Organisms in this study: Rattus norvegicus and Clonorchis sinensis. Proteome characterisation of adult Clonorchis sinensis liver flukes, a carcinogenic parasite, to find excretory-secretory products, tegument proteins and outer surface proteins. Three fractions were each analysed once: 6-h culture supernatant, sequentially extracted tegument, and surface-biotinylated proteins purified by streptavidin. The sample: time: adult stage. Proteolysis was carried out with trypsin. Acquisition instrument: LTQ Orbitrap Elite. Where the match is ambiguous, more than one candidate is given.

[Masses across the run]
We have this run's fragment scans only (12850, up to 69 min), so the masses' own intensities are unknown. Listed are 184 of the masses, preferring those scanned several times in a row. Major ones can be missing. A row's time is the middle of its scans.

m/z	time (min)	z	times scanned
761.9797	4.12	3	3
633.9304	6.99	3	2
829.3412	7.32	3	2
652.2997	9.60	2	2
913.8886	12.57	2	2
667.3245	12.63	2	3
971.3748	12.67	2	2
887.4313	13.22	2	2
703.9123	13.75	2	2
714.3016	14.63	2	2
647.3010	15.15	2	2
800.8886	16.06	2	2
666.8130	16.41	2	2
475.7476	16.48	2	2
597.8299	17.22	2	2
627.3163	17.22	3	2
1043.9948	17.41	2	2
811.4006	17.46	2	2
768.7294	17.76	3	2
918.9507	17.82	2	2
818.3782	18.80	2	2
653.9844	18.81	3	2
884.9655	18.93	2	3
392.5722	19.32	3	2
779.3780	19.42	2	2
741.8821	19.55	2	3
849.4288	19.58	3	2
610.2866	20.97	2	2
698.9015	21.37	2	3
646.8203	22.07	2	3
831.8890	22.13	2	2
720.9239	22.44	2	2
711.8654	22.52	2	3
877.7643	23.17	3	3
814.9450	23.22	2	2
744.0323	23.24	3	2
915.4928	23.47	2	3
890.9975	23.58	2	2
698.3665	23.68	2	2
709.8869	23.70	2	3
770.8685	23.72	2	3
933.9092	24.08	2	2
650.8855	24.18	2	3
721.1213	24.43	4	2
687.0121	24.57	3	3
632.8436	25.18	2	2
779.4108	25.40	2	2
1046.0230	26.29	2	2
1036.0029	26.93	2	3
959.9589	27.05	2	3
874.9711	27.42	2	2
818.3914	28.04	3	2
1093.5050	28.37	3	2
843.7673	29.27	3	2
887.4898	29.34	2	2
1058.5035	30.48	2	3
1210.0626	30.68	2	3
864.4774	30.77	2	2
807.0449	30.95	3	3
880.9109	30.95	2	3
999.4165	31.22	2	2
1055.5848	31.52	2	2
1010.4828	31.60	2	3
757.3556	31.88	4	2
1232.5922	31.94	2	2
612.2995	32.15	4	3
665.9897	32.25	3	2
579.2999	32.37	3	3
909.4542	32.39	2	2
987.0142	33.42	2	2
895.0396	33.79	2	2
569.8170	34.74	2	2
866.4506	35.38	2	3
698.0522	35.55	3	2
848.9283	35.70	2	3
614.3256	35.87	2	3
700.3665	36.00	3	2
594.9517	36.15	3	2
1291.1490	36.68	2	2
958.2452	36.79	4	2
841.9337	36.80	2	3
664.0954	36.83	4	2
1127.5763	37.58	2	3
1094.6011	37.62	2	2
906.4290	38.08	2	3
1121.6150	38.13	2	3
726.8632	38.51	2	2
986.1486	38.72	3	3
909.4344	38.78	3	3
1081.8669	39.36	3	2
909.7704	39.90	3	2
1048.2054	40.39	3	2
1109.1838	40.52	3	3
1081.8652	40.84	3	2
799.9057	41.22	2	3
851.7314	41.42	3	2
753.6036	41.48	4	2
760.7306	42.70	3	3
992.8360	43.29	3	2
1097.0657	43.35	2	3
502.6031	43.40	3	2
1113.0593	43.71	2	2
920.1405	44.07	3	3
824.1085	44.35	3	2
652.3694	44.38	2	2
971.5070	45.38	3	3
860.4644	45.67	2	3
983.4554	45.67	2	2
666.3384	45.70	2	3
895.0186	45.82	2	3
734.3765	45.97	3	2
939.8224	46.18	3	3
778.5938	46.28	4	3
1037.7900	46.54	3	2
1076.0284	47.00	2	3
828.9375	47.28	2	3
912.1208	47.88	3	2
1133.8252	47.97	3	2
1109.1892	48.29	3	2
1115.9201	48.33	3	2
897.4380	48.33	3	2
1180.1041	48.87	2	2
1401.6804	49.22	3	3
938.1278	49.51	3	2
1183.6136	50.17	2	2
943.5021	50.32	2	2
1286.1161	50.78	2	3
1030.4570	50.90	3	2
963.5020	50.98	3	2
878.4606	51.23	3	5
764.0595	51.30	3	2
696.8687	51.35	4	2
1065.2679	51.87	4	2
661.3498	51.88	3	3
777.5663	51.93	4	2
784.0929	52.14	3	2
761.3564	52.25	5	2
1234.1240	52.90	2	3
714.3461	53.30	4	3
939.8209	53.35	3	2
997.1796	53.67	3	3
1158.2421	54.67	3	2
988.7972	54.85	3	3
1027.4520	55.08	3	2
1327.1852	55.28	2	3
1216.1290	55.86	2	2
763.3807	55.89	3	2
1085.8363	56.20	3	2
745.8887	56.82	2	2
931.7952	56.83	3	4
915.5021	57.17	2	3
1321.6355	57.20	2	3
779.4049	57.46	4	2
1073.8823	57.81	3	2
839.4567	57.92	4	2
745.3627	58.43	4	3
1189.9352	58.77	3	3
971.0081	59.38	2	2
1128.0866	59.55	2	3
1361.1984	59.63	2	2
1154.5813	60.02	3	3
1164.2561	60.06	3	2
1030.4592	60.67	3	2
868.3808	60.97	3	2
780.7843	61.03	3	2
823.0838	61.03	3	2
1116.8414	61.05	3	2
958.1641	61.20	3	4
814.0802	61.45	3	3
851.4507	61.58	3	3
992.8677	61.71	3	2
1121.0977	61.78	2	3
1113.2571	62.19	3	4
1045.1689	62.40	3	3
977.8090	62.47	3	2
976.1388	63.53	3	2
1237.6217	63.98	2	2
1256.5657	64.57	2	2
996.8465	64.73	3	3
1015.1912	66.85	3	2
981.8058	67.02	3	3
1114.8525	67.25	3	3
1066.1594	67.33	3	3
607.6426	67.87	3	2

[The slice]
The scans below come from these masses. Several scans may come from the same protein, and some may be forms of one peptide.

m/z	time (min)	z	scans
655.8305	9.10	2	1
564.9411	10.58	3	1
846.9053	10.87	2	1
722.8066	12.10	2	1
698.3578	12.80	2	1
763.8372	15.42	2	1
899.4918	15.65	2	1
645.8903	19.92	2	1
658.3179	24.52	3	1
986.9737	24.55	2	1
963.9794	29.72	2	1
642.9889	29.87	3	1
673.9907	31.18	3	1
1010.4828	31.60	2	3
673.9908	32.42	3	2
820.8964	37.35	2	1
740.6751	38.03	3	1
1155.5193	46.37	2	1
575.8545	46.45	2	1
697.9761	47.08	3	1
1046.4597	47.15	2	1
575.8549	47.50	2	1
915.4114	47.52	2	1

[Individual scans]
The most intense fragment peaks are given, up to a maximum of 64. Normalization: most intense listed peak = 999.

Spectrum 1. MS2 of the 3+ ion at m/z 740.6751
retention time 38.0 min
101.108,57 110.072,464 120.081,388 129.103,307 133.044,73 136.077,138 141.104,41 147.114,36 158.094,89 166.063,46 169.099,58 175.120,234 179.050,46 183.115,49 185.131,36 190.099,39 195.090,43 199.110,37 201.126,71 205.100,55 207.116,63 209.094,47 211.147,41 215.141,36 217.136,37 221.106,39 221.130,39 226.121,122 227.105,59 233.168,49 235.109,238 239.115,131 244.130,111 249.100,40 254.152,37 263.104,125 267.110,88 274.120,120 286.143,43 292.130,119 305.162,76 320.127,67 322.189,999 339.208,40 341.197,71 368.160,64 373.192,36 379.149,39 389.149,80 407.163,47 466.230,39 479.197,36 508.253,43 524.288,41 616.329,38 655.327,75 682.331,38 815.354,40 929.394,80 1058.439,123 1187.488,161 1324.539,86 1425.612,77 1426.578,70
Putative peptide: KDFGSFITHEENC(+57.02)FADFR (confidence 99%)
Protein: Dynein light chain 1, cytoplasmic (CSKR_102063, A0A3R7GVD7)
Annotated peaks:
322.189,y2
110.072,imm. H
120.081,imm. F
235.109,SF internal
175.120,y1
1187.488,y9
239.115,TH internal
263.104,DF internal
1058.439,y8
226.121,b2-H2O
274.120,FGS-H2O internal
292.130,FGS internal
244.130,b2
158.094,y1-NH3
267.110,HE internal
1324.539,y10
929.394,y7
1425.612,y11
305.162,y2-NH3
655.327,y5
133.044,imm. C(cam)
320.127,DFG internal
368.160,THE internal
207.116,SF-CO internal
227.105,b2-NH3
101.108,a1
205.100,FG internal
508.253,y4
815.354,y6
249.100,HE-H2O internal
221.106,TH-H2O internal
682.331,b6
373.192,b3-H2O
215.141,IT internal

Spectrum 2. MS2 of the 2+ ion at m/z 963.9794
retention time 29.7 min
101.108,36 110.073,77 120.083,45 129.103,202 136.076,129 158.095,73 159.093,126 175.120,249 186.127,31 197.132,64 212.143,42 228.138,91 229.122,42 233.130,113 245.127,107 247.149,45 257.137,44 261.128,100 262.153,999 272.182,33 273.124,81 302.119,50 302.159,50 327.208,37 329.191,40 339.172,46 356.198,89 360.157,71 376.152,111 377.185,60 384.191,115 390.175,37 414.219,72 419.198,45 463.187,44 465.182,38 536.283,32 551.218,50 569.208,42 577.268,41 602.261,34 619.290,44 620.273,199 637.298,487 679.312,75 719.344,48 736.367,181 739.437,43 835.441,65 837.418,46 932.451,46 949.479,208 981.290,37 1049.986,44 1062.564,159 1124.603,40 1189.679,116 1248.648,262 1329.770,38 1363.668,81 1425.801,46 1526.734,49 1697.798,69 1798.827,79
Putative peptide: KTGNYDWLNVVPYDSR (confidence 99%)
Protein: Cytochrome c oxidase subunit 6B (CSKR_105146, A0A3R7CUP2)
Annotated peaks:
262.153,y2
637.298,y5
1248.648,y10
175.120,y1
949.479,y8
620.273,y5-NH3
736.367,y6
1062.564,y9
136.076,imm. Y
159.093,imm. W
384.191,b4-NH3
376.152,PYD internal
245.127,y2-NH3
228.138,LN internal
1363.668,y11
679.312,b6
158.095,y1-NH3
414.219,WLN internal
360.157,y3-NH3
1697.798,y14
835.441,y7
377.185,y3
1526.734,y12
719.344,y6-NH3
932.451,y8-NH3
463.187,PYDS internal
619.290,y5-H2O
212.143,b2-H2O
465.182,YDW internal
101.108,a1

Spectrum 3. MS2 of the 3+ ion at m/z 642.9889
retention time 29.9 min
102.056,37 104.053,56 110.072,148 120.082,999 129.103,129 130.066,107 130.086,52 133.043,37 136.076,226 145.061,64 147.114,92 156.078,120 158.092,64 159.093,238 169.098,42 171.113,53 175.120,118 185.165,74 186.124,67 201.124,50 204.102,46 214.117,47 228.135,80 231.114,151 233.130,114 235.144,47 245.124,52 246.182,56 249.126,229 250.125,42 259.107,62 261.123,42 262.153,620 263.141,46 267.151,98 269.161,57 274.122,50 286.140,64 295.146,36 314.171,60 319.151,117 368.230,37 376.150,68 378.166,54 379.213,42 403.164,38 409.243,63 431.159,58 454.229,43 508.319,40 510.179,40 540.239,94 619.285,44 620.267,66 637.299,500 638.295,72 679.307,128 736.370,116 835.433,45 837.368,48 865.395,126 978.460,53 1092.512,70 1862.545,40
The same neutral mass as scan 2, at another charge and at about the same time. Shared peaks include that scan's b6, y1, y2, y5, y6 and y7.
Putative peptide: KTGNYDWLNVVPYDSR (confidence 98%)
Protein: Cytochrome c oxidase subunit 6B (CSKR_105146, A0A3R7CUP2)
Annotated peaks:
262.153,y2
637.299,y5
159.093,imm. W
136.076,imm. Y
679.307,b6
865.395,b7
175.120,y1
319.151,y5++
736.370,y6
233.130,PY-CO internal
540.239,y4
228.135,LN internal
1092.512,b9
376.150,PYD internal
186.124,NV-CO internal
620.267,y5-NH3
158.092,y1-NH3
269.161,b3-H2O
978.460,b8
245.124,y2-NH3
214.117,NV internal
835.433,y7
619.285,y5-H2O
261.123,PY internal

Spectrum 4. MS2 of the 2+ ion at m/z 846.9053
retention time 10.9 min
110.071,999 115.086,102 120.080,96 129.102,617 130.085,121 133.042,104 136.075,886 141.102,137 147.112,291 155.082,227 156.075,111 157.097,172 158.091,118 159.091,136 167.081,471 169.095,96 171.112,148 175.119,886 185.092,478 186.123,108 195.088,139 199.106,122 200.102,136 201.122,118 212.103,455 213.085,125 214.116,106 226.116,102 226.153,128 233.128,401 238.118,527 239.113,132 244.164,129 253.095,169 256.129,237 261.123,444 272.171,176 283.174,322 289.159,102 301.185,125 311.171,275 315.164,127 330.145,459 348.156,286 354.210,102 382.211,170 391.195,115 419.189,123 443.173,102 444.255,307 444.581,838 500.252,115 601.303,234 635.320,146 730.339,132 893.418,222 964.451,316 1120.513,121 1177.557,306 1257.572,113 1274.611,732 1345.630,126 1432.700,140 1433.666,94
Putative peptide: YPSAPGGVAYETSTHR (confidence 99%)
Protein: NADH dehydrogenase [ubiquinone] 1 beta subcomplex subunit 9 (CSKR_110382, A0A8T1M297)
Annotated peaks:
110.071,imm. H
136.075,imm. Y
175.119,y1
1274.611,y12
129.102,GV-CO internal
238.118,PSA-H2O internal
185.092,PS internal
167.081,PS-H2O internal
330.145,b3-H2O
212.103,PGG internal
261.123,b2
233.128,a2
964.451,y8
1177.557,y11
348.156,b3
311.171,PGGV internal
256.129,PSA internal
601.303,y5
155.082,PG internal
893.418,y7
157.097,GV internal
382.211,PGGVA internal
171.112,VA internal
1432.700,y14
141.102,AP-CO internal
239.113,TH internal
730.339,y6
1345.630,y13
419.189,b4
158.091,y1-NH3
500.252,y4
391.195,a4
1257.572,y12-NH3
214.116,GGV internal
226.116,APG internal
169.095,AP internal

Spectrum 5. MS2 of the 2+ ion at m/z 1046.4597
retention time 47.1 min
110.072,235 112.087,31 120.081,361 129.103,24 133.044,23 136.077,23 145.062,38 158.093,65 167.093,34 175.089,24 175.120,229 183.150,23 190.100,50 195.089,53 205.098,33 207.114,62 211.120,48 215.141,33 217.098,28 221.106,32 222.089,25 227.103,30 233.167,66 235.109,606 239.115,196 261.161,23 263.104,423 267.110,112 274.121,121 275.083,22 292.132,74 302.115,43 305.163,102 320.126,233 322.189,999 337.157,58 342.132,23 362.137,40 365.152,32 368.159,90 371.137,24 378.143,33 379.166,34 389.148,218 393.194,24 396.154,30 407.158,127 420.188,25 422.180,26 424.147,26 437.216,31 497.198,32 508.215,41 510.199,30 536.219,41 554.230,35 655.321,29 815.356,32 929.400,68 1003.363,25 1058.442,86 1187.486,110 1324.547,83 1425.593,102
Compared with scan 1, this peptide measures about 128.10 Da lighter. Recurring here: scan 1's y2, y5, y6, y7, y8, y9, y10 and y11. Shifted by that mass: that scan's b6 to 554.230 (b5 here).
Putative peptide: DFGSFITHEENC(+57.02)FADFR (confidence 99%)
Protein: Dynein light chain 1, cytoplasmic (CSKR_102063, A0A3R7GVD7)
Annotated peaks:
322.189,y2
235.109,a2
263.104,b2
120.081,imm. F
110.072,imm. H
320.126,b3
175.120,y1
389.148,b4-H2O
239.115,TH internal
407.158,b4
267.110,HE internal
1187.486,y9
1425.593,y11
305.163,y2-NH3
368.159,THE internal
1058.442,y8
1324.547,y10
292.132,a3
929.400,y7
233.167,FI-CO internal
158.093,y1-NH3
211.120,TH-CO internal
302.115,b3-H2O
536.219,b5-H2O
145.062,GS internal
554.230,b5
379.166,a4
215.141,IT internal
205.098,FG internal
378.143,HEE-H2O internal
815.356,y6
221.106,TH-H2O internal
437.216,y3
112.087,imm. R-NH3
396.154,HEE internal
510.199,HEEN internal
655.321,y5
420.188,y3-NH3
133.044,imm. C(cam)
261.161,FI internal
275.083,NC(+57.02) internal

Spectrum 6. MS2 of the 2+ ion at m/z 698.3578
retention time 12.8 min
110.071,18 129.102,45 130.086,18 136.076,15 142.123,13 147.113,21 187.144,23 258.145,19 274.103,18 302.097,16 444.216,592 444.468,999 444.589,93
Putative peptide: LTGDELKEYAEK (confidence 60%)
Protein: Cytochrome c oxidase subunit 6B (CSKR_105146, A0A3R7CUP2), if the peptide is right
Annotated peaks:
129.102,y1-H2O
187.144,a2
147.113,y1
258.145,y2-H2O
130.086,y1-NH3
136.076,imm. Y

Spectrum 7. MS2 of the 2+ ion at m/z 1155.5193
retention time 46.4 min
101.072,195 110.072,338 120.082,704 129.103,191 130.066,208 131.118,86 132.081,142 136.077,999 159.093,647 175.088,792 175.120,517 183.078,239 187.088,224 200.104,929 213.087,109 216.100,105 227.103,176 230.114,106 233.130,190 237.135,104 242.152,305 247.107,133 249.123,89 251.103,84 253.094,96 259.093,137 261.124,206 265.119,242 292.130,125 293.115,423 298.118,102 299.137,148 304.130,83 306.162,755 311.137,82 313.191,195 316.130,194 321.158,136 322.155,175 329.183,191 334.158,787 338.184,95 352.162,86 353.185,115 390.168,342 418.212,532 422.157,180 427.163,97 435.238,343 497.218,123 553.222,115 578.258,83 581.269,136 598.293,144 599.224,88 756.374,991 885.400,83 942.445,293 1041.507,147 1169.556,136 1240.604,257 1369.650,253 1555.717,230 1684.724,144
Putative peptide: FWYEEWEAQVADGTYPYR (confidence 99%)
Protein: Cytochrome c oxidase subunit 6B (CSKR_105146, A0A3R7CUP2)
Annotated peaks:
136.077,imm. Y
756.374,y6
200.104,AQ internal
334.158,b2
306.162,a2
120.082,imm. F
159.093,imm. W
418.212,y3-NH3
175.120,y1
293.115,YE internal
435.238,y3
942.445,y8
1240.604,y11
1369.650,y12
265.119,TY internal
1555.717,y13
261.124,YP internal
101.072,imm. Q
316.130,EW internal
233.130,YP-CO internal
422.157,YEE internal
1041.507,y9
598.293,y4
259.093,EE internal
581.269,y4-NH3
321.158,y2-NH3
1169.556,y10
247.107,TY-H2O internal
497.218,b3
298.118,EW-H2O internal
338.184,y2

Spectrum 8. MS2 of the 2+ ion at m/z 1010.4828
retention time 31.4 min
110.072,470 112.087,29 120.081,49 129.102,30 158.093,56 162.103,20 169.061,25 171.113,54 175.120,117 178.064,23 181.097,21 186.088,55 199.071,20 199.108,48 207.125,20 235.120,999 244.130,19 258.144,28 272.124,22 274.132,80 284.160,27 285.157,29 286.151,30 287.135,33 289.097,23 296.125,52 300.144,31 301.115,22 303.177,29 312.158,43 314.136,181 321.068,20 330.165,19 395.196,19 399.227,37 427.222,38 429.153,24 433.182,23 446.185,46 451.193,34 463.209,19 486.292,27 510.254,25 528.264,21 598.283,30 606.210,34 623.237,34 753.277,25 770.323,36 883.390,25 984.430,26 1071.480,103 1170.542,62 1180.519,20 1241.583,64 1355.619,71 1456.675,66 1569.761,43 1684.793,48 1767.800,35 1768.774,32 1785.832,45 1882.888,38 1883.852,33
Putative peptide: HPTDLTNAVSTIFC(+57.02)C(+57.02)QR (confidence 99%)
Protein: Snake toxin/toxin-like domain-containing protein (CSKR_204022, A0A8T1MZ84)
Annotated peaks:
235.120,b2
110.072,imm. H
314.136,PTD internal
175.120,y1
1071.480,y8
1355.619,y11
1456.675,y12
1241.583,y10
1170.542,y9
158.093,y1-NH3
186.088,NA internal
171.113,AV internal
296.125,PTD-H2O internal
120.081,imm. F
1684.793,y14
199.108,PT internal
446.185,y3-NH3
1785.832,y15
1569.761,y13
312.158,TDL-H2O internal
1882.888,y16
427.222,PTDL internal
1767.800,y15-H2O
451.193,b4
606.210,y4-NH3
623.237,y4
287.135,TNA internal
286.151,y2-NH3
285.157,NAV internal
112.087,imm. R-NH3
303.177,y2
258.144,AVS internal
984.430,y7
883.390,y6
753.277,y5-NH3
289.097,C(+57.02)Q internal
433.182,b4-H2O
181.097,PT-H2O internal
528.264,PTDLT internal
207.125,a2
321.068,C(+57.02)C(+57.02) internal
330.165,TDL internal
463.209,y3

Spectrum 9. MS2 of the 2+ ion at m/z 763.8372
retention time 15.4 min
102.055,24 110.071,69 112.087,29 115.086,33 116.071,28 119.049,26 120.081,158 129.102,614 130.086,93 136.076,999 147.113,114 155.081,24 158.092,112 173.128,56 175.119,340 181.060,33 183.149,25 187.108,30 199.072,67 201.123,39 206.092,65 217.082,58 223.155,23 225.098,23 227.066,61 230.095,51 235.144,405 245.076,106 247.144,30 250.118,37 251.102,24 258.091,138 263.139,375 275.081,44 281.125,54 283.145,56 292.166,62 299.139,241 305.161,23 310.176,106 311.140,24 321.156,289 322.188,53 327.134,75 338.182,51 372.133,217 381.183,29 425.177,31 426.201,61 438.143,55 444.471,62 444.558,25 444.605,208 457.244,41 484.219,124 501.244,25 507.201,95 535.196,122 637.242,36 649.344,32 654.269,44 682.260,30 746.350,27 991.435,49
Putative peptide: EDYKPC(+57.02)NYFYK (confidence 70%)
Protein: Cytochrome c oxidase subunit 6B (CSKR_105146, A0A3R7CUP2), if the peptide is right
Annotated peaks:
136.076,imm. Y
129.102,y1-H2O
372.133,PC(+57.02)N internal
120.081,imm. F
535.196,PC(+57.02)NY internal
147.113,y1
245.076,b2
310.176,y2
130.086,y1-NH3
292.166,y2-H2O
227.066,b2-H2O
217.082,a2
438.143,C(+57.02)NY internal
991.435,y7
457.244,y3
682.260,PC(+57.02)NYF internal
102.055,a1

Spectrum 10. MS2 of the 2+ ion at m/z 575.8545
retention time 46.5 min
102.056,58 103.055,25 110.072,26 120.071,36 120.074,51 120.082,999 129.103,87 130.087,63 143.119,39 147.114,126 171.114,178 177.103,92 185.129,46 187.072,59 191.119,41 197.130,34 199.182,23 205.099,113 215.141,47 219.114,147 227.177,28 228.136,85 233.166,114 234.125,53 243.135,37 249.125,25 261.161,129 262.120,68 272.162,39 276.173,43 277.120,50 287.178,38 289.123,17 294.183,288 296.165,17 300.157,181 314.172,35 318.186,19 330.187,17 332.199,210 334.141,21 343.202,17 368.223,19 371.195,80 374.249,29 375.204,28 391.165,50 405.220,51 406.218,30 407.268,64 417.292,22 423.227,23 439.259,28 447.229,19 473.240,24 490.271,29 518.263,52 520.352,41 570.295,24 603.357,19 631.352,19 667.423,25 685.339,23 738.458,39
Putative peptide: IGEIAFLLFK (confidence 99%)
Protein: Dynein light chain 1, cytoplasmic (CSKR_102063, A0A3R7GVD7)
Annotated peaks:
120.082,imm. F
294.183,y2
332.199,IAF internal
300.157,b3
171.114,b2
219.114,AF internal
261.161,FL internal
147.114,y1
233.166,FL-CO internal
129.103,y1-H2O
371.195,GEIA internal
407.268,y3
130.087,y1-NH3
187.072,GE internal
102.056,imm. E
215.141,EI-CO internal
185.129,IA internal
276.173,y2-H2O
191.119,AF-CO internal
520.352,y4
272.162,a3
143.119,a2
738.458,y6
243.135,EI internal
314.172,EIA internal
374.249,FLL internal
227.177,LL internal
667.423,y5
199.182,LL-CO internal
603.357,a6
631.352,b6

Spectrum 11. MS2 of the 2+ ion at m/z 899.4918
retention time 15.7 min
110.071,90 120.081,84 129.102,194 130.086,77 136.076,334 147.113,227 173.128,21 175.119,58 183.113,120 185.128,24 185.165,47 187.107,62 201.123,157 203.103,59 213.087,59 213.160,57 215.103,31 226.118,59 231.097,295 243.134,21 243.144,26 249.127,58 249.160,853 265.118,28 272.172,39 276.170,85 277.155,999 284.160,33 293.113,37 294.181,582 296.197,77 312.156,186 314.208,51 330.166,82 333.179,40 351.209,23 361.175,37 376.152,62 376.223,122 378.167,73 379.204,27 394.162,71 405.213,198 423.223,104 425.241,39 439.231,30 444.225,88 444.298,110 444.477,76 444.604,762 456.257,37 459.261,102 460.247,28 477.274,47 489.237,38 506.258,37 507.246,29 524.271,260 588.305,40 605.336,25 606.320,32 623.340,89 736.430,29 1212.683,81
Putative peptide: SIEIAFMRKELGEFK (confidence 55%)
Protein: Laminin subunit gamma-3 (CSKR_114167, A0A8T1MVI8), if the peptide is right
Annotated peaks:
277.155,y2-NH3
294.181,y2
147.113,y1
405.213,y3-H2O
129.102,y1-H2O
312.156,b3-H2O
201.123,b2
183.113,b2-H2O
423.223,y3
276.170,y2-H2O
120.081,imm. F
330.166,b3
130.086,y1-NH3
425.241,b4-H2O
506.258,AFMR internal
173.128,a2

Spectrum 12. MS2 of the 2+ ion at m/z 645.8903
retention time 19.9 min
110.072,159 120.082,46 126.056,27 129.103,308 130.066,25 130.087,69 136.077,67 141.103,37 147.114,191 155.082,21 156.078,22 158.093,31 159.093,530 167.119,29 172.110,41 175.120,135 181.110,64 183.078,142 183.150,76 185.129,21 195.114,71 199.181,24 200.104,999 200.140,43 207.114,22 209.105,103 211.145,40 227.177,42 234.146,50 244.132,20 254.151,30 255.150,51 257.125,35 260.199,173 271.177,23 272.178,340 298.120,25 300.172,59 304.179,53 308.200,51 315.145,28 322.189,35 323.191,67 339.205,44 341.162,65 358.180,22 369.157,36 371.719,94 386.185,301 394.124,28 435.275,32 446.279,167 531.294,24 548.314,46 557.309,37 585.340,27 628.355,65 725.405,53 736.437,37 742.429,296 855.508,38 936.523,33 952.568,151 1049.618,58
Putative peptide: (+42.01)-AKPPIPPPYLR (confidence 90%); else AK(+42.01)PPIPPPYLR (confidence 10%)
These differ only in where the modification sits.
Protein: NADH dehydrogenase [ubiquinone] 1 beta subcomplex subunit 9 (CSKR_110382, A0A8T1M297)
Annotated peaks (first sequence):
742.429,y6
952.568,y8
175.120,y1
371.719,y6++
323.191,y5++
136.077,imm. Y
628.355,y5-NH3
1049.618,y9
725.405,y6-NH3
339.205,b3
855.508,y7
158.093,y1-NH3
531.294,y4-NH3
271.177,y2-NH3

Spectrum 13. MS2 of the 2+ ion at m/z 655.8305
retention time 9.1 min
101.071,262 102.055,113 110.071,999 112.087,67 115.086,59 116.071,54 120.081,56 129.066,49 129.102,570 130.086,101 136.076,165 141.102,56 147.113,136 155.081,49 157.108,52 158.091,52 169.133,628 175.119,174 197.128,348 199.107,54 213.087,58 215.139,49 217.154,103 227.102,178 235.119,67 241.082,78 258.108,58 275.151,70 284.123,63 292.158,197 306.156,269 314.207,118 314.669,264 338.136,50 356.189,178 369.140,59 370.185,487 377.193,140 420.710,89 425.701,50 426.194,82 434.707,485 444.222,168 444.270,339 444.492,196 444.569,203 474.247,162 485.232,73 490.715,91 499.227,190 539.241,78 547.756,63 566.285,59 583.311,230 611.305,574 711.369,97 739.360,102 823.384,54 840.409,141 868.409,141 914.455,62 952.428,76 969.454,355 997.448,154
Putative peptide: RYGPHQEEPVV (confidence 99%)
Protein: NADH dehydrogenase [ubiquinone] 1 beta subcomplex subunit 9 (CSKR_110382, A0A8T1M297)
Annotated peaks:
110.071,imm. H
169.133,PV-CO internal
611.305,b5
370.185,b6++
434.707,b7++
969.454,a8
197.128,PV internal
306.156,b5++
101.071,imm. Q
583.311,a5
499.227,b8++
227.102,EP internal
136.076,imm. Y
474.247,b4
997.448,b8
868.409,b7
840.409,a7
377.193,b3
314.207,y3
102.055,imm. E
217.154,y2
739.360,b6
711.369,a6
490.715,b8-NH3++
426.194,b7-NH3++
539.241,b9-NH3++
112.087,imm. R-NH3
235.119,PH internal
547.756,b9++
258.108,QE internal
199.107,EP-CO internal
425.701,b7-H2O++
155.081,GP internal

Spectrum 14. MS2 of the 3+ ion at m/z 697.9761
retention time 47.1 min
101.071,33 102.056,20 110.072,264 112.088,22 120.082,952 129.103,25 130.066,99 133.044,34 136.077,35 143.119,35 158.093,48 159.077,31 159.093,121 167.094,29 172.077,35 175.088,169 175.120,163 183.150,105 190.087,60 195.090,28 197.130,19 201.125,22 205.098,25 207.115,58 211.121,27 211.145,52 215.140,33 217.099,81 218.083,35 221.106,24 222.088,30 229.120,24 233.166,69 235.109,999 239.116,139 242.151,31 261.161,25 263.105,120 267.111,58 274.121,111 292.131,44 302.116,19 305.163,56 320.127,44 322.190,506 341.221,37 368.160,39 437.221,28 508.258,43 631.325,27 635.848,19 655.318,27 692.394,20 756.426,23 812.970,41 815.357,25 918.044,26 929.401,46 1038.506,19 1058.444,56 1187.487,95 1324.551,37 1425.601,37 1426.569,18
The same neutral mass as scan 5, in a different charge state and at about the same time. Recurring here: that scan's y2, y3, y6, y7, y8, y9, y10 and y11.
Putative peptide: DFGSFITHEENC(+57.02)FADFR (confidence 99%)
Protein: Dynein light chain 1, cytoplasmic (CSKR_102063, A0A3R7GVD7)
Annotated peaks:
235.109,a2
120.082,imm. F
322.190,y2
110.072,imm. H
175.120,y1
239.116,TH internal
263.105,b2
1187.487,y9
233.166,FI-CO internal
267.111,HE internal
305.163,y2-NH3
1058.444,y8
158.093,y1-NH3
929.401,y7
320.127,b3
292.131,a3
508.258,y4
368.160,THE internal
1324.551,y10
1425.601,y11
133.044,imm. C(cam)
215.140,IT internal
437.221,y3
211.121,TH-CO internal
815.357,y6
205.098,FG internal
261.161,FI internal
221.106,TH-H2O internal
112.088,imm. R-NH3
102.056,imm. E
302.116,b3-H2O
197.130,IT-H2O internal

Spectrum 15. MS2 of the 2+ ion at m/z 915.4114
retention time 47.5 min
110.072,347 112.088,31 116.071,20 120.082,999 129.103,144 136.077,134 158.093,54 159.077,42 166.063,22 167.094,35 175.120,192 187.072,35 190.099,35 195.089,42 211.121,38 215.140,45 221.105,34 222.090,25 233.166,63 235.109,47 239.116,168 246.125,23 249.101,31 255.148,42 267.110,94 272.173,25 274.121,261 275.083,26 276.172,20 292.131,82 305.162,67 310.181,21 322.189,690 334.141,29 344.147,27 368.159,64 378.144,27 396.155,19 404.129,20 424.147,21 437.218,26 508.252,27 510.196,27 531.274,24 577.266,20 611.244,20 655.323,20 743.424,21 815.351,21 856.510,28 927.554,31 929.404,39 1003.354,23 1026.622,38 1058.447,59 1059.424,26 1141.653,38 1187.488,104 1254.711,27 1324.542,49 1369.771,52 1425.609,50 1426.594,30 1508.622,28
Relative to scan 5, the neutral mass is about 262.10 Da lighter. Recurring here: scan 5's y3, y5, y6, y7, y8, y9, y10 and y11. Moved by the same mass: that scan's b5 to 292.131 (b3 here).
Putative peptide: GSFITHEENC(+57.02)FADFR (confidence 99%)
Protein: Dynein light chain 1, cytoplasmic (CSKR_102063, A0A3R7GVD7)
Annotated peaks:
120.082,imm. F
322.189,y2
110.072,imm. H
274.121,b3-H2O
175.120,y1
239.116,TH internal
1187.488,y9
267.110,HE internal
292.131,b3
305.162,y2-NH3
368.159,THE internal
1058.447,y8
158.093,y1-NH3
1425.609,y11
1324.542,y10
235.109,SF internal
215.140,IT internal
159.077,AD-CO internal
929.404,y7
211.121,TH-CO internal
187.072,AD internal
221.105,TH-H2O internal
112.088,imm. R-NH3
249.101,HE-H2O internal
334.141,FAD internal
1508.622,b13
510.196,HEEN internal
508.252,y4
378.144,HEE-H2O internal
275.083,NC(+57.02) internal
437.218,y3
815.351,y6
655.323,y5
404.129,ENC(+57.02) internal
396.155,HEE internal

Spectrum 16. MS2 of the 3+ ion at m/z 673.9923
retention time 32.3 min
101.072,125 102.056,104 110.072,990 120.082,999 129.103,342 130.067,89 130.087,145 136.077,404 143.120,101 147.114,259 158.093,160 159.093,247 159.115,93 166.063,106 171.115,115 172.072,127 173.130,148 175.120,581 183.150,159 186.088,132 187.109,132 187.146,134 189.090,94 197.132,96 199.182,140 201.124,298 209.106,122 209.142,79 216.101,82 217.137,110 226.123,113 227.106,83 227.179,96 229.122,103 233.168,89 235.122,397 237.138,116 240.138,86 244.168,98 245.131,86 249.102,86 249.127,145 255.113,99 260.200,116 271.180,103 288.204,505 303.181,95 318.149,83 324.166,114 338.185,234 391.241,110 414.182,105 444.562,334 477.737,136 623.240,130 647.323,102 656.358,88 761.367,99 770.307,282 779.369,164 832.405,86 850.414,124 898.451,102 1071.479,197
The same neutral mass as scan 8, in a different charge state. Recurring here: that scan's b2, y1, y2, y4 and y8.
Putative peptide: HPTDLTNAVSTIFC(+57.02)C(+57.02)QR (confidence 99%)
Protein: Snake toxin/toxin-like domain-containing protein (CSKR_204022, A0A8T1MZ84)
Annotated peaks:
120.082,imm. F
110.072,imm. H
175.120,y1
235.122,b2
770.307,y5
1071.479,y8
779.369,b7
158.093,y1-NH3
623.240,y4
101.072,imm. Q
850.414,b8
324.166,b6-H2O++
647.323,b6-H2O
761.367,b7-H2O
303.181,y2
832.405,b8-H2O

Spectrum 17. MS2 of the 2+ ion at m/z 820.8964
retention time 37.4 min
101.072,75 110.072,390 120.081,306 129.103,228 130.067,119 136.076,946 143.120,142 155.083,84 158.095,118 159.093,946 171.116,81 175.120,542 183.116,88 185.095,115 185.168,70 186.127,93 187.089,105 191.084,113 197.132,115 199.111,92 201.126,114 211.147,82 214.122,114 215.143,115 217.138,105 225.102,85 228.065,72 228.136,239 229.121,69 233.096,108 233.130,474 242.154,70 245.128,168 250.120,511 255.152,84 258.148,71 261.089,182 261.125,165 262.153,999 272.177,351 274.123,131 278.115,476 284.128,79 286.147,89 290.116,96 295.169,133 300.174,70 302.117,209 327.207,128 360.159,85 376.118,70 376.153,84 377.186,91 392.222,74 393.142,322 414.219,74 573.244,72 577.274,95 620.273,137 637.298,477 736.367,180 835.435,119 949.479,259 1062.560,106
Relative to scan 2, this peptide measures about 286.17 Da lighter. Recurring here: scan 2's y1, y2, y5, y6, y7, y8 and y9. Shifted by that mass: that scan's b6 to 393.142 (b3 here).
Putative peptide: NYDWLNVVPYDSR (confidence 99%)
Protein: Cytochrome c oxidase subunit 6B (CSKR_105146, A0A3R7CUP2)
Annotated peaks:
262.153,y2
136.076,imm. Y
159.093,imm. W
175.120,y1
250.120,a2
637.298,y5
278.115,b2
233.130,PY-CO internal
272.177,WL-CO internal
393.142,b3
949.479,y8
228.136,LN internal
302.117,DW internal
261.089,b2-NH3
736.367,y6
245.128,y2-NH3
261.125,PY internal
620.273,y5-NH3
327.207,LNV internal
835.435,y7
158.095,y1-NH3
197.132,VP internal
214.122,NV internal
1062.560,y9
186.127,NV-CO internal
376.153,PYD internal
414.219,WLN internal
300.174,WL internal
376.118,b3-NH3

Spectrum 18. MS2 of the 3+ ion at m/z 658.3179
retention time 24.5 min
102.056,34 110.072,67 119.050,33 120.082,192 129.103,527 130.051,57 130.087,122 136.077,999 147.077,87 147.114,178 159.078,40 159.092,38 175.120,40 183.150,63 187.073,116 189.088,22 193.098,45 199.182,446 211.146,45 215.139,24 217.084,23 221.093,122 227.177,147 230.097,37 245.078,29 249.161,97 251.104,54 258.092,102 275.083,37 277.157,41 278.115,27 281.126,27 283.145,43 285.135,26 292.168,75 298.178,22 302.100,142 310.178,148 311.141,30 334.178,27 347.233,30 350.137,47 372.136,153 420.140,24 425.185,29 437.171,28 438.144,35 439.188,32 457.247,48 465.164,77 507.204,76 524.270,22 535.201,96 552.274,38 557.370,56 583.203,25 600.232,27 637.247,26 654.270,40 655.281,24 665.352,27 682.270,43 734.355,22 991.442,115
Putative peptide: ILYGEDYKPC(+57.02)NYFYK (confidence 90%)
Protein: Cytochrome c oxidase subunit 6B (CSKR_105146, A0A3R7CUP2)
Annotated peaks:
136.077,imm. Y
129.103,y1-H2O
199.182,a2
120.082,imm. F
147.114,y1
372.136,PC(+57.02)N internal
310.178,y2
227.177,b2
302.100,GED internal
221.093,YG internal
130.087,y1-NH3
187.073,GE internal
991.442,y7
258.092,PC(+57.02) internal
249.161,LY-CO internal
535.201,PC(+57.02)NY internal
147.077,y2-NH3++
465.164,YGED internal
292.168,y2-H2O
457.247,y3
350.137,YGE internal
193.098,YG-CO internal
682.270,PC(+57.02)NYF internal
283.145,YF-CO internal
277.157,LY internal
159.078,GE-CO internal
230.097,PC(+57.02)-CO internal
275.083,C(+57.02)N internal
438.144,C(+57.02)NY internal
102.056,imm. E
439.188,y6-NH3++
311.141,YF internal
245.078,ED internal
425.185,NYF internal
278.115,NY internal
334.178,LYG internal
217.084,ED-CO internal
734.355,y5

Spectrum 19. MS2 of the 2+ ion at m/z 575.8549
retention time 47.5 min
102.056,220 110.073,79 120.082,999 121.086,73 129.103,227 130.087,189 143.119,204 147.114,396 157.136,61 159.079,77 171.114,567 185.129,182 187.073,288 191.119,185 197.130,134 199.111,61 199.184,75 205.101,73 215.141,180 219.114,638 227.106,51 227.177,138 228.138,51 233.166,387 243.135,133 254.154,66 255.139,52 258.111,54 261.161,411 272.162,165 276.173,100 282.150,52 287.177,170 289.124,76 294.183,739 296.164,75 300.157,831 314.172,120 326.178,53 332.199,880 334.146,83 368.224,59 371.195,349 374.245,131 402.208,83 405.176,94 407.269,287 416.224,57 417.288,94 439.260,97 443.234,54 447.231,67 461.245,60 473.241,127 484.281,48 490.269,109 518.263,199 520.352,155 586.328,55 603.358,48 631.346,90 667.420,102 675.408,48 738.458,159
Same precursor as scan 10. The peaks in common include scan 10's b3, b6, y1, y2, y3, y4, y5 and y6.
Putative peptide: IGEIAFLLFK (confidence 99%)
Protein: Dynein light chain 1, cytoplasmic (CSKR_102063, A0A3R7GVD7)
Annotated peaks:
120.082,imm. F
332.199,IAF internal
300.157,b3
294.183,y2
219.114,AF internal
171.114,b2
261.161,FL internal
147.114,y1
233.166,FL-CO internal
371.195,GEIA internal
187.073,GE internal
407.269,y3
129.103,y1-H2O
102.056,imm. E
143.119,a2
130.087,y1-NH3
191.119,AF-CO internal
185.129,IA internal
215.141,EI-CO internal
272.162,a3
738.458,y6
520.352,y4
227.177,LL internal
243.135,EI internal
374.245,FLL internal
314.172,EIA internal
667.420,y5
276.173,y2-H2O
631.346,b6
159.079,GE-CO internal
296.164,EIA-H2O internal
121.086,imm. F 13C
157.136,IA-CO internal
461.245,EIAF internal
484.281,b5

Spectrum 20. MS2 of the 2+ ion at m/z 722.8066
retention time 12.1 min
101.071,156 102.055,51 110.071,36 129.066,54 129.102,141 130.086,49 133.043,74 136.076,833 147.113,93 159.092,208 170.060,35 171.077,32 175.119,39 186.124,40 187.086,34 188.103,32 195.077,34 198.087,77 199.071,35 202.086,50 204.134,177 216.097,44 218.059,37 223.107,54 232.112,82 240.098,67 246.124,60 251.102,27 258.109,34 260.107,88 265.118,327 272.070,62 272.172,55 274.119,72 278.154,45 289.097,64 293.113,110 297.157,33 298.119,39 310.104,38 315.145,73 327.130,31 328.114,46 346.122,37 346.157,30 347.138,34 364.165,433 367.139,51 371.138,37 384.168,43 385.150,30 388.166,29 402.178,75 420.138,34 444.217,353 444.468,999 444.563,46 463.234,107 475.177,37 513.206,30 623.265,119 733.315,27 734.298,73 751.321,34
Putative peptide: YEQSWQC(+57.02)VC(+57.02)GK (confidence 99%)
Protein: Dynein light chain 1, cytoplasmic (CSKR_102063, A0A3R7GVD7)
Annotated peaks:
136.076,imm. Y
364.165,y3
265.118,a2
159.092,imm. W
204.134,y2
101.071,imm. Q
129.102,y1-H2O
623.265,y5
293.113,b2
463.234,y4
147.113,y1
260.107,C(+57.02)V internal
232.112,C(+57.02)V-CO internal
198.087,QS-H2O internal
402.178,QSW internal
133.043,imm. C(cam)
734.298,y6-NH3
315.145,WQ internal
274.119,SW internal
240.098,EQ-H2O internal
289.097,QC(+57.02) internal
246.124,SW-CO internal
102.055,imm. E
130.086,y1-NH3
216.097,QS internal
384.168,QSW-H2O internal
186.124,y2-H2O
218.059,C(+57.02)G internal
475.177,WQC(+57.02) internal
347.138,y3-NH3
258.109,EQ internal
420.138,C(+57.02)VC(+57.02) internal
751.321,y6
188.103,QS-CO internal
346.157,y3-H2O
388.166,QC(+57.02)V internal

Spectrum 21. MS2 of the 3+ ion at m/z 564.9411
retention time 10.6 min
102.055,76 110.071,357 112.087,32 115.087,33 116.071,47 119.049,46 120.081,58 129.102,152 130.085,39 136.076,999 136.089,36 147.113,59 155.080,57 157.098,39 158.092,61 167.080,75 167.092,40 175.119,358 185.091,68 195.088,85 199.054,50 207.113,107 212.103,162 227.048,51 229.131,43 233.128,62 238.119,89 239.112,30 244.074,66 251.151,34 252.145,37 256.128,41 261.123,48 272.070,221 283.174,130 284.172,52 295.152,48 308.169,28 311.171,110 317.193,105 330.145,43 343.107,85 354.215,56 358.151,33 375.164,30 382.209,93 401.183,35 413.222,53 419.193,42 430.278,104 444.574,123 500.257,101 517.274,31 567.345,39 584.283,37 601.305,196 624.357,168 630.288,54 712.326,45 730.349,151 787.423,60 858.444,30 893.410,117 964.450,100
The same neutral mass as scan 4, at another charge and at about the same time. Shared peaks include that scan's b2, b4, y1, y4, y5, y6, y7 and y8.
Putative peptide: YPSAPGGVAYETSTHR (confidence 99%)
Protein: NADH dehydrogenase [ubiquinone] 1 beta subcomplex subunit 9 (CSKR_110382, A0A8T1M297)
Annotated peaks:
136.076,imm. Y
175.119,y1
110.071,imm. H
601.305,y5
212.103,PGG internal
129.102,GV-CO internal
730.349,y6
893.410,y7
311.171,PGGV internal
500.257,y4
964.450,y8
382.209,PGGVA internal
238.119,PSA-H2O internal
102.055,imm. E
167.080,PS-H2O internal
185.091,PS internal
233.128,a2
158.092,y1-NH3
155.080,PG internal
630.288,b7
413.222,y3
261.123,b2
295.152,y2-NH3
330.145,b3-H2O
419.193,b4
256.128,PSA internal
157.098,GV internal
584.283,y5-NH3
401.183,b4-H2O
112.087,imm. R-NH3
239.112,TH internal

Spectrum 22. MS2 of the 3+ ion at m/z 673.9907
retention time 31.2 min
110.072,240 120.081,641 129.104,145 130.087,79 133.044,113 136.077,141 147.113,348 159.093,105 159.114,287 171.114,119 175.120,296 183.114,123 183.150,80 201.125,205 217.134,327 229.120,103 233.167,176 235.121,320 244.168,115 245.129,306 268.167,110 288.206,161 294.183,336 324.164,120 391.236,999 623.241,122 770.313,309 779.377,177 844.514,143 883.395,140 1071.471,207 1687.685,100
The same neutral mass as scan 8, in a different charge state and at about the same time. Shared peaks include that scan's b2, y1, y4, y6 and y8.
Putative peptide: HPTDLTNAVSTIFC(+57.02)C(+57.02)QR (confidence 90%)
Protein: Snake toxin/toxin-like domain-containing protein (CSKR_204022, A0A8T1MZ84)
Annotated peaks:
120.081,imm. F
235.121,b2
770.313,y5
175.120,y1
110.072,imm. H
1071.471,y8
779.377,b7
883.395,y6
623.241,y4
324.164,b6-H2O++
133.044,imm. C(cam)

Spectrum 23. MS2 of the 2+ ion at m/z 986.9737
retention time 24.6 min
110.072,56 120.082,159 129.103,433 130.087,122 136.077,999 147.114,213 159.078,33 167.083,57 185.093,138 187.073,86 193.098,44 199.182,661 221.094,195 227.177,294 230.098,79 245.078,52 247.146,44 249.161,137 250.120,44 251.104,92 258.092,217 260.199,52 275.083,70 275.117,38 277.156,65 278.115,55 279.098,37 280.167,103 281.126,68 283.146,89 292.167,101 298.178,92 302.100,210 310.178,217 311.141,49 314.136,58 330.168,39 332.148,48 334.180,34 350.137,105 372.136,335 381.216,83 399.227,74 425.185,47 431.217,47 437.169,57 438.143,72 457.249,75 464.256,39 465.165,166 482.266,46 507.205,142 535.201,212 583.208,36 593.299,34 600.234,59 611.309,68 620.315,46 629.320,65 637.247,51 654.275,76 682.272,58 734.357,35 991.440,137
Same neutral mass as scan 18, at another charge and at about the same time. Recurring here: scan 18's b2, y1, y2, y3, y5 and y7.
Putative peptide: ILYGEDYKPC(+57.02)NYFYK (confidence 99%)
Protein: Cytochrome c oxidase subunit 6B (CSKR_105146, A0A3R7CUP2)
Annotated peaks:
136.077,imm. Y
199.182,a2
129.103,y1-H2O
372.136,PC(+57.02)N internal
227.177,b2
310.178,y2
147.114,y1
535.201,PC(+57.02)NY internal
302.100,GED internal
465.165,YGED internal
120.082,imm. F
991.440,y7
130.087,y1-NH3
350.137,YGE internal
292.167,y2-H2O
457.249,y3
682.272,PC(+57.02)NYF internal
425.185,NYF internal
620.315,y4
734.357,y5
334.180,LYG internal

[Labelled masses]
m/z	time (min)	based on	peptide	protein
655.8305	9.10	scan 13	RYGPHQEEPVV	NADH dehydrogenase [ubiquinone] 1 beta subcomplex subunit 9 (A0A8T1M297)
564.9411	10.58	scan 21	YPSAPGGVAYETSTHR	NADH dehydrogenase [ubiquinone] 1 beta subcomplex subunit 9 (A0A8T1M297)
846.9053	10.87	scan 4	YPSAPGGVAYETSTHR	NADH dehydrogenase [ubiquinone] 1 beta subcomplex subunit 9 (A0A8T1M297)
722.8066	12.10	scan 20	YEQSWQC(+57.02)VC(+57.02)GK	Dynein light chain 1, cytoplasmic (A0A3R7GVD7)
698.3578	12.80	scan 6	LTGDELKEYAEK (uncertain)	Cytochrome c oxidase subunit 6B (A0A3R7CUP2), if the peptide is right
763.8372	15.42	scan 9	EDYKPC(+57.02)NYFYK (uncertain)	Cytochrome c oxidase subunit 6B (A0A3R7CUP2), if the peptide is right
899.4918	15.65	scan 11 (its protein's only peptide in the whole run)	SIEIAFMRKELGEFK (uncertain)	Laminin subunit gamma-3 (A0A8T1MVI8), if the peptide is right (rests on one peptide)
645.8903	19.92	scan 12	(+42.01)-AKPPIPPPYLR (site uncertain)	NADH dehydrogenase [ubiquinone] 1 beta subcomplex subunit 9 (A0A8T1M297)
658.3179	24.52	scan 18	ILYGEDYKPC(+57.02)NYFYK	Cytochrome c oxidase subunit 6B (A0A3R7CUP2)
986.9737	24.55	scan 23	ILYGEDYKPC(+57.02)NYFYK	Cytochrome c oxidase subunit 6B (A0A3R7CUP2)
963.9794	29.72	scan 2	KTGNYDWLNVVPYDSR	Cytochrome c oxidase subunit 6B (A0A3R7CUP2)
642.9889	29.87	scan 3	KTGNYDWLNVVPYDSR	Cytochrome c oxidase subunit 6B (A0A3R7CUP2)
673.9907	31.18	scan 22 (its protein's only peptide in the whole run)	HPTDLTNAVSTIFC(+57.02)C(+57.02)QR	Snake toxin/toxin-like domain-containing protein (A0A8T1MZ84) (rests on one peptide)
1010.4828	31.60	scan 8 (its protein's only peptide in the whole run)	HPTDLTNAVSTIFC(+57.02)C(+57.02)QR	Snake toxin/toxin-like domain-containing protein (A0A8T1MZ84) (rests on one peptide)
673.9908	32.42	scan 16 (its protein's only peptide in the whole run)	HPTDLTNAVSTIFC(+57.02)C(+57.02)QR	Snake toxin/toxin-like domain-containing protein (A0A8T1MZ84) (rests on one peptide)
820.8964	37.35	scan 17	NYDWLNVVPYDSR	Cytochrome c oxidase subunit 6B (A0A3R7CUP2)
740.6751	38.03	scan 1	KDFGSFITHEENC(+57.02)FADFR	Dynein light chain 1, cytoplasmic (A0A3R7GVD7)
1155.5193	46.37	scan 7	FWYEEWEAQVADGTYPYR	Cytochrome c oxidase subunit 6B (A0A3R7CUP2)
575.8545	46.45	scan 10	IGEIAFLLFK	Dynein light chain 1, cytoplasmic (A0A3R7GVD7)
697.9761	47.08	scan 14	DFGSFITHEENC(+57.02)FADFR	Dynein light chain 1, cytoplasmic (A0A3R7GVD7)
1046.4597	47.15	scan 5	DFGSFITHEENC(+57.02)FADFR	Dynein light chain 1, cytoplasmic (A0A3R7GVD7)
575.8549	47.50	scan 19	IGEIAFLLFK	Dynein light chain 1, cytoplasmic (A0A3R7GVD7)
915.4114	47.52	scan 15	GSFITHEENC(+57.02)FADFR	Dynein light chain 1, cytoplasmic (A0A3R7GVD7)

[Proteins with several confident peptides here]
- Scans 1, 5, 10, 14, 15, 19 and 20: 5 peptides of Dynein light chain 1, cytoplasmic (CSKR_102063, A0A3R7GVD7). These scans cover residues 39-76 of its 207 residues.
- Scans 2, 3, 7, 17, 18 and 23: 4 peptides of Cytochrome c oxidase subunit 6B (CSKR_105146, A0A3R7CUP2). These scans cover residues 21-36, 58-72 and 81-98 of its 103 residues. Scans 6 and 9 may belong here too.
- Scans 4, 12, 13 and 21: 3 peptides of NADH dehydrogenase [ubiquinone] 1 beta subcomplex subunit 9 (CSKR_110382, A0A8T1M297). These scans cover residues 2-12, 88-103 and 140-150 of its 150 residues.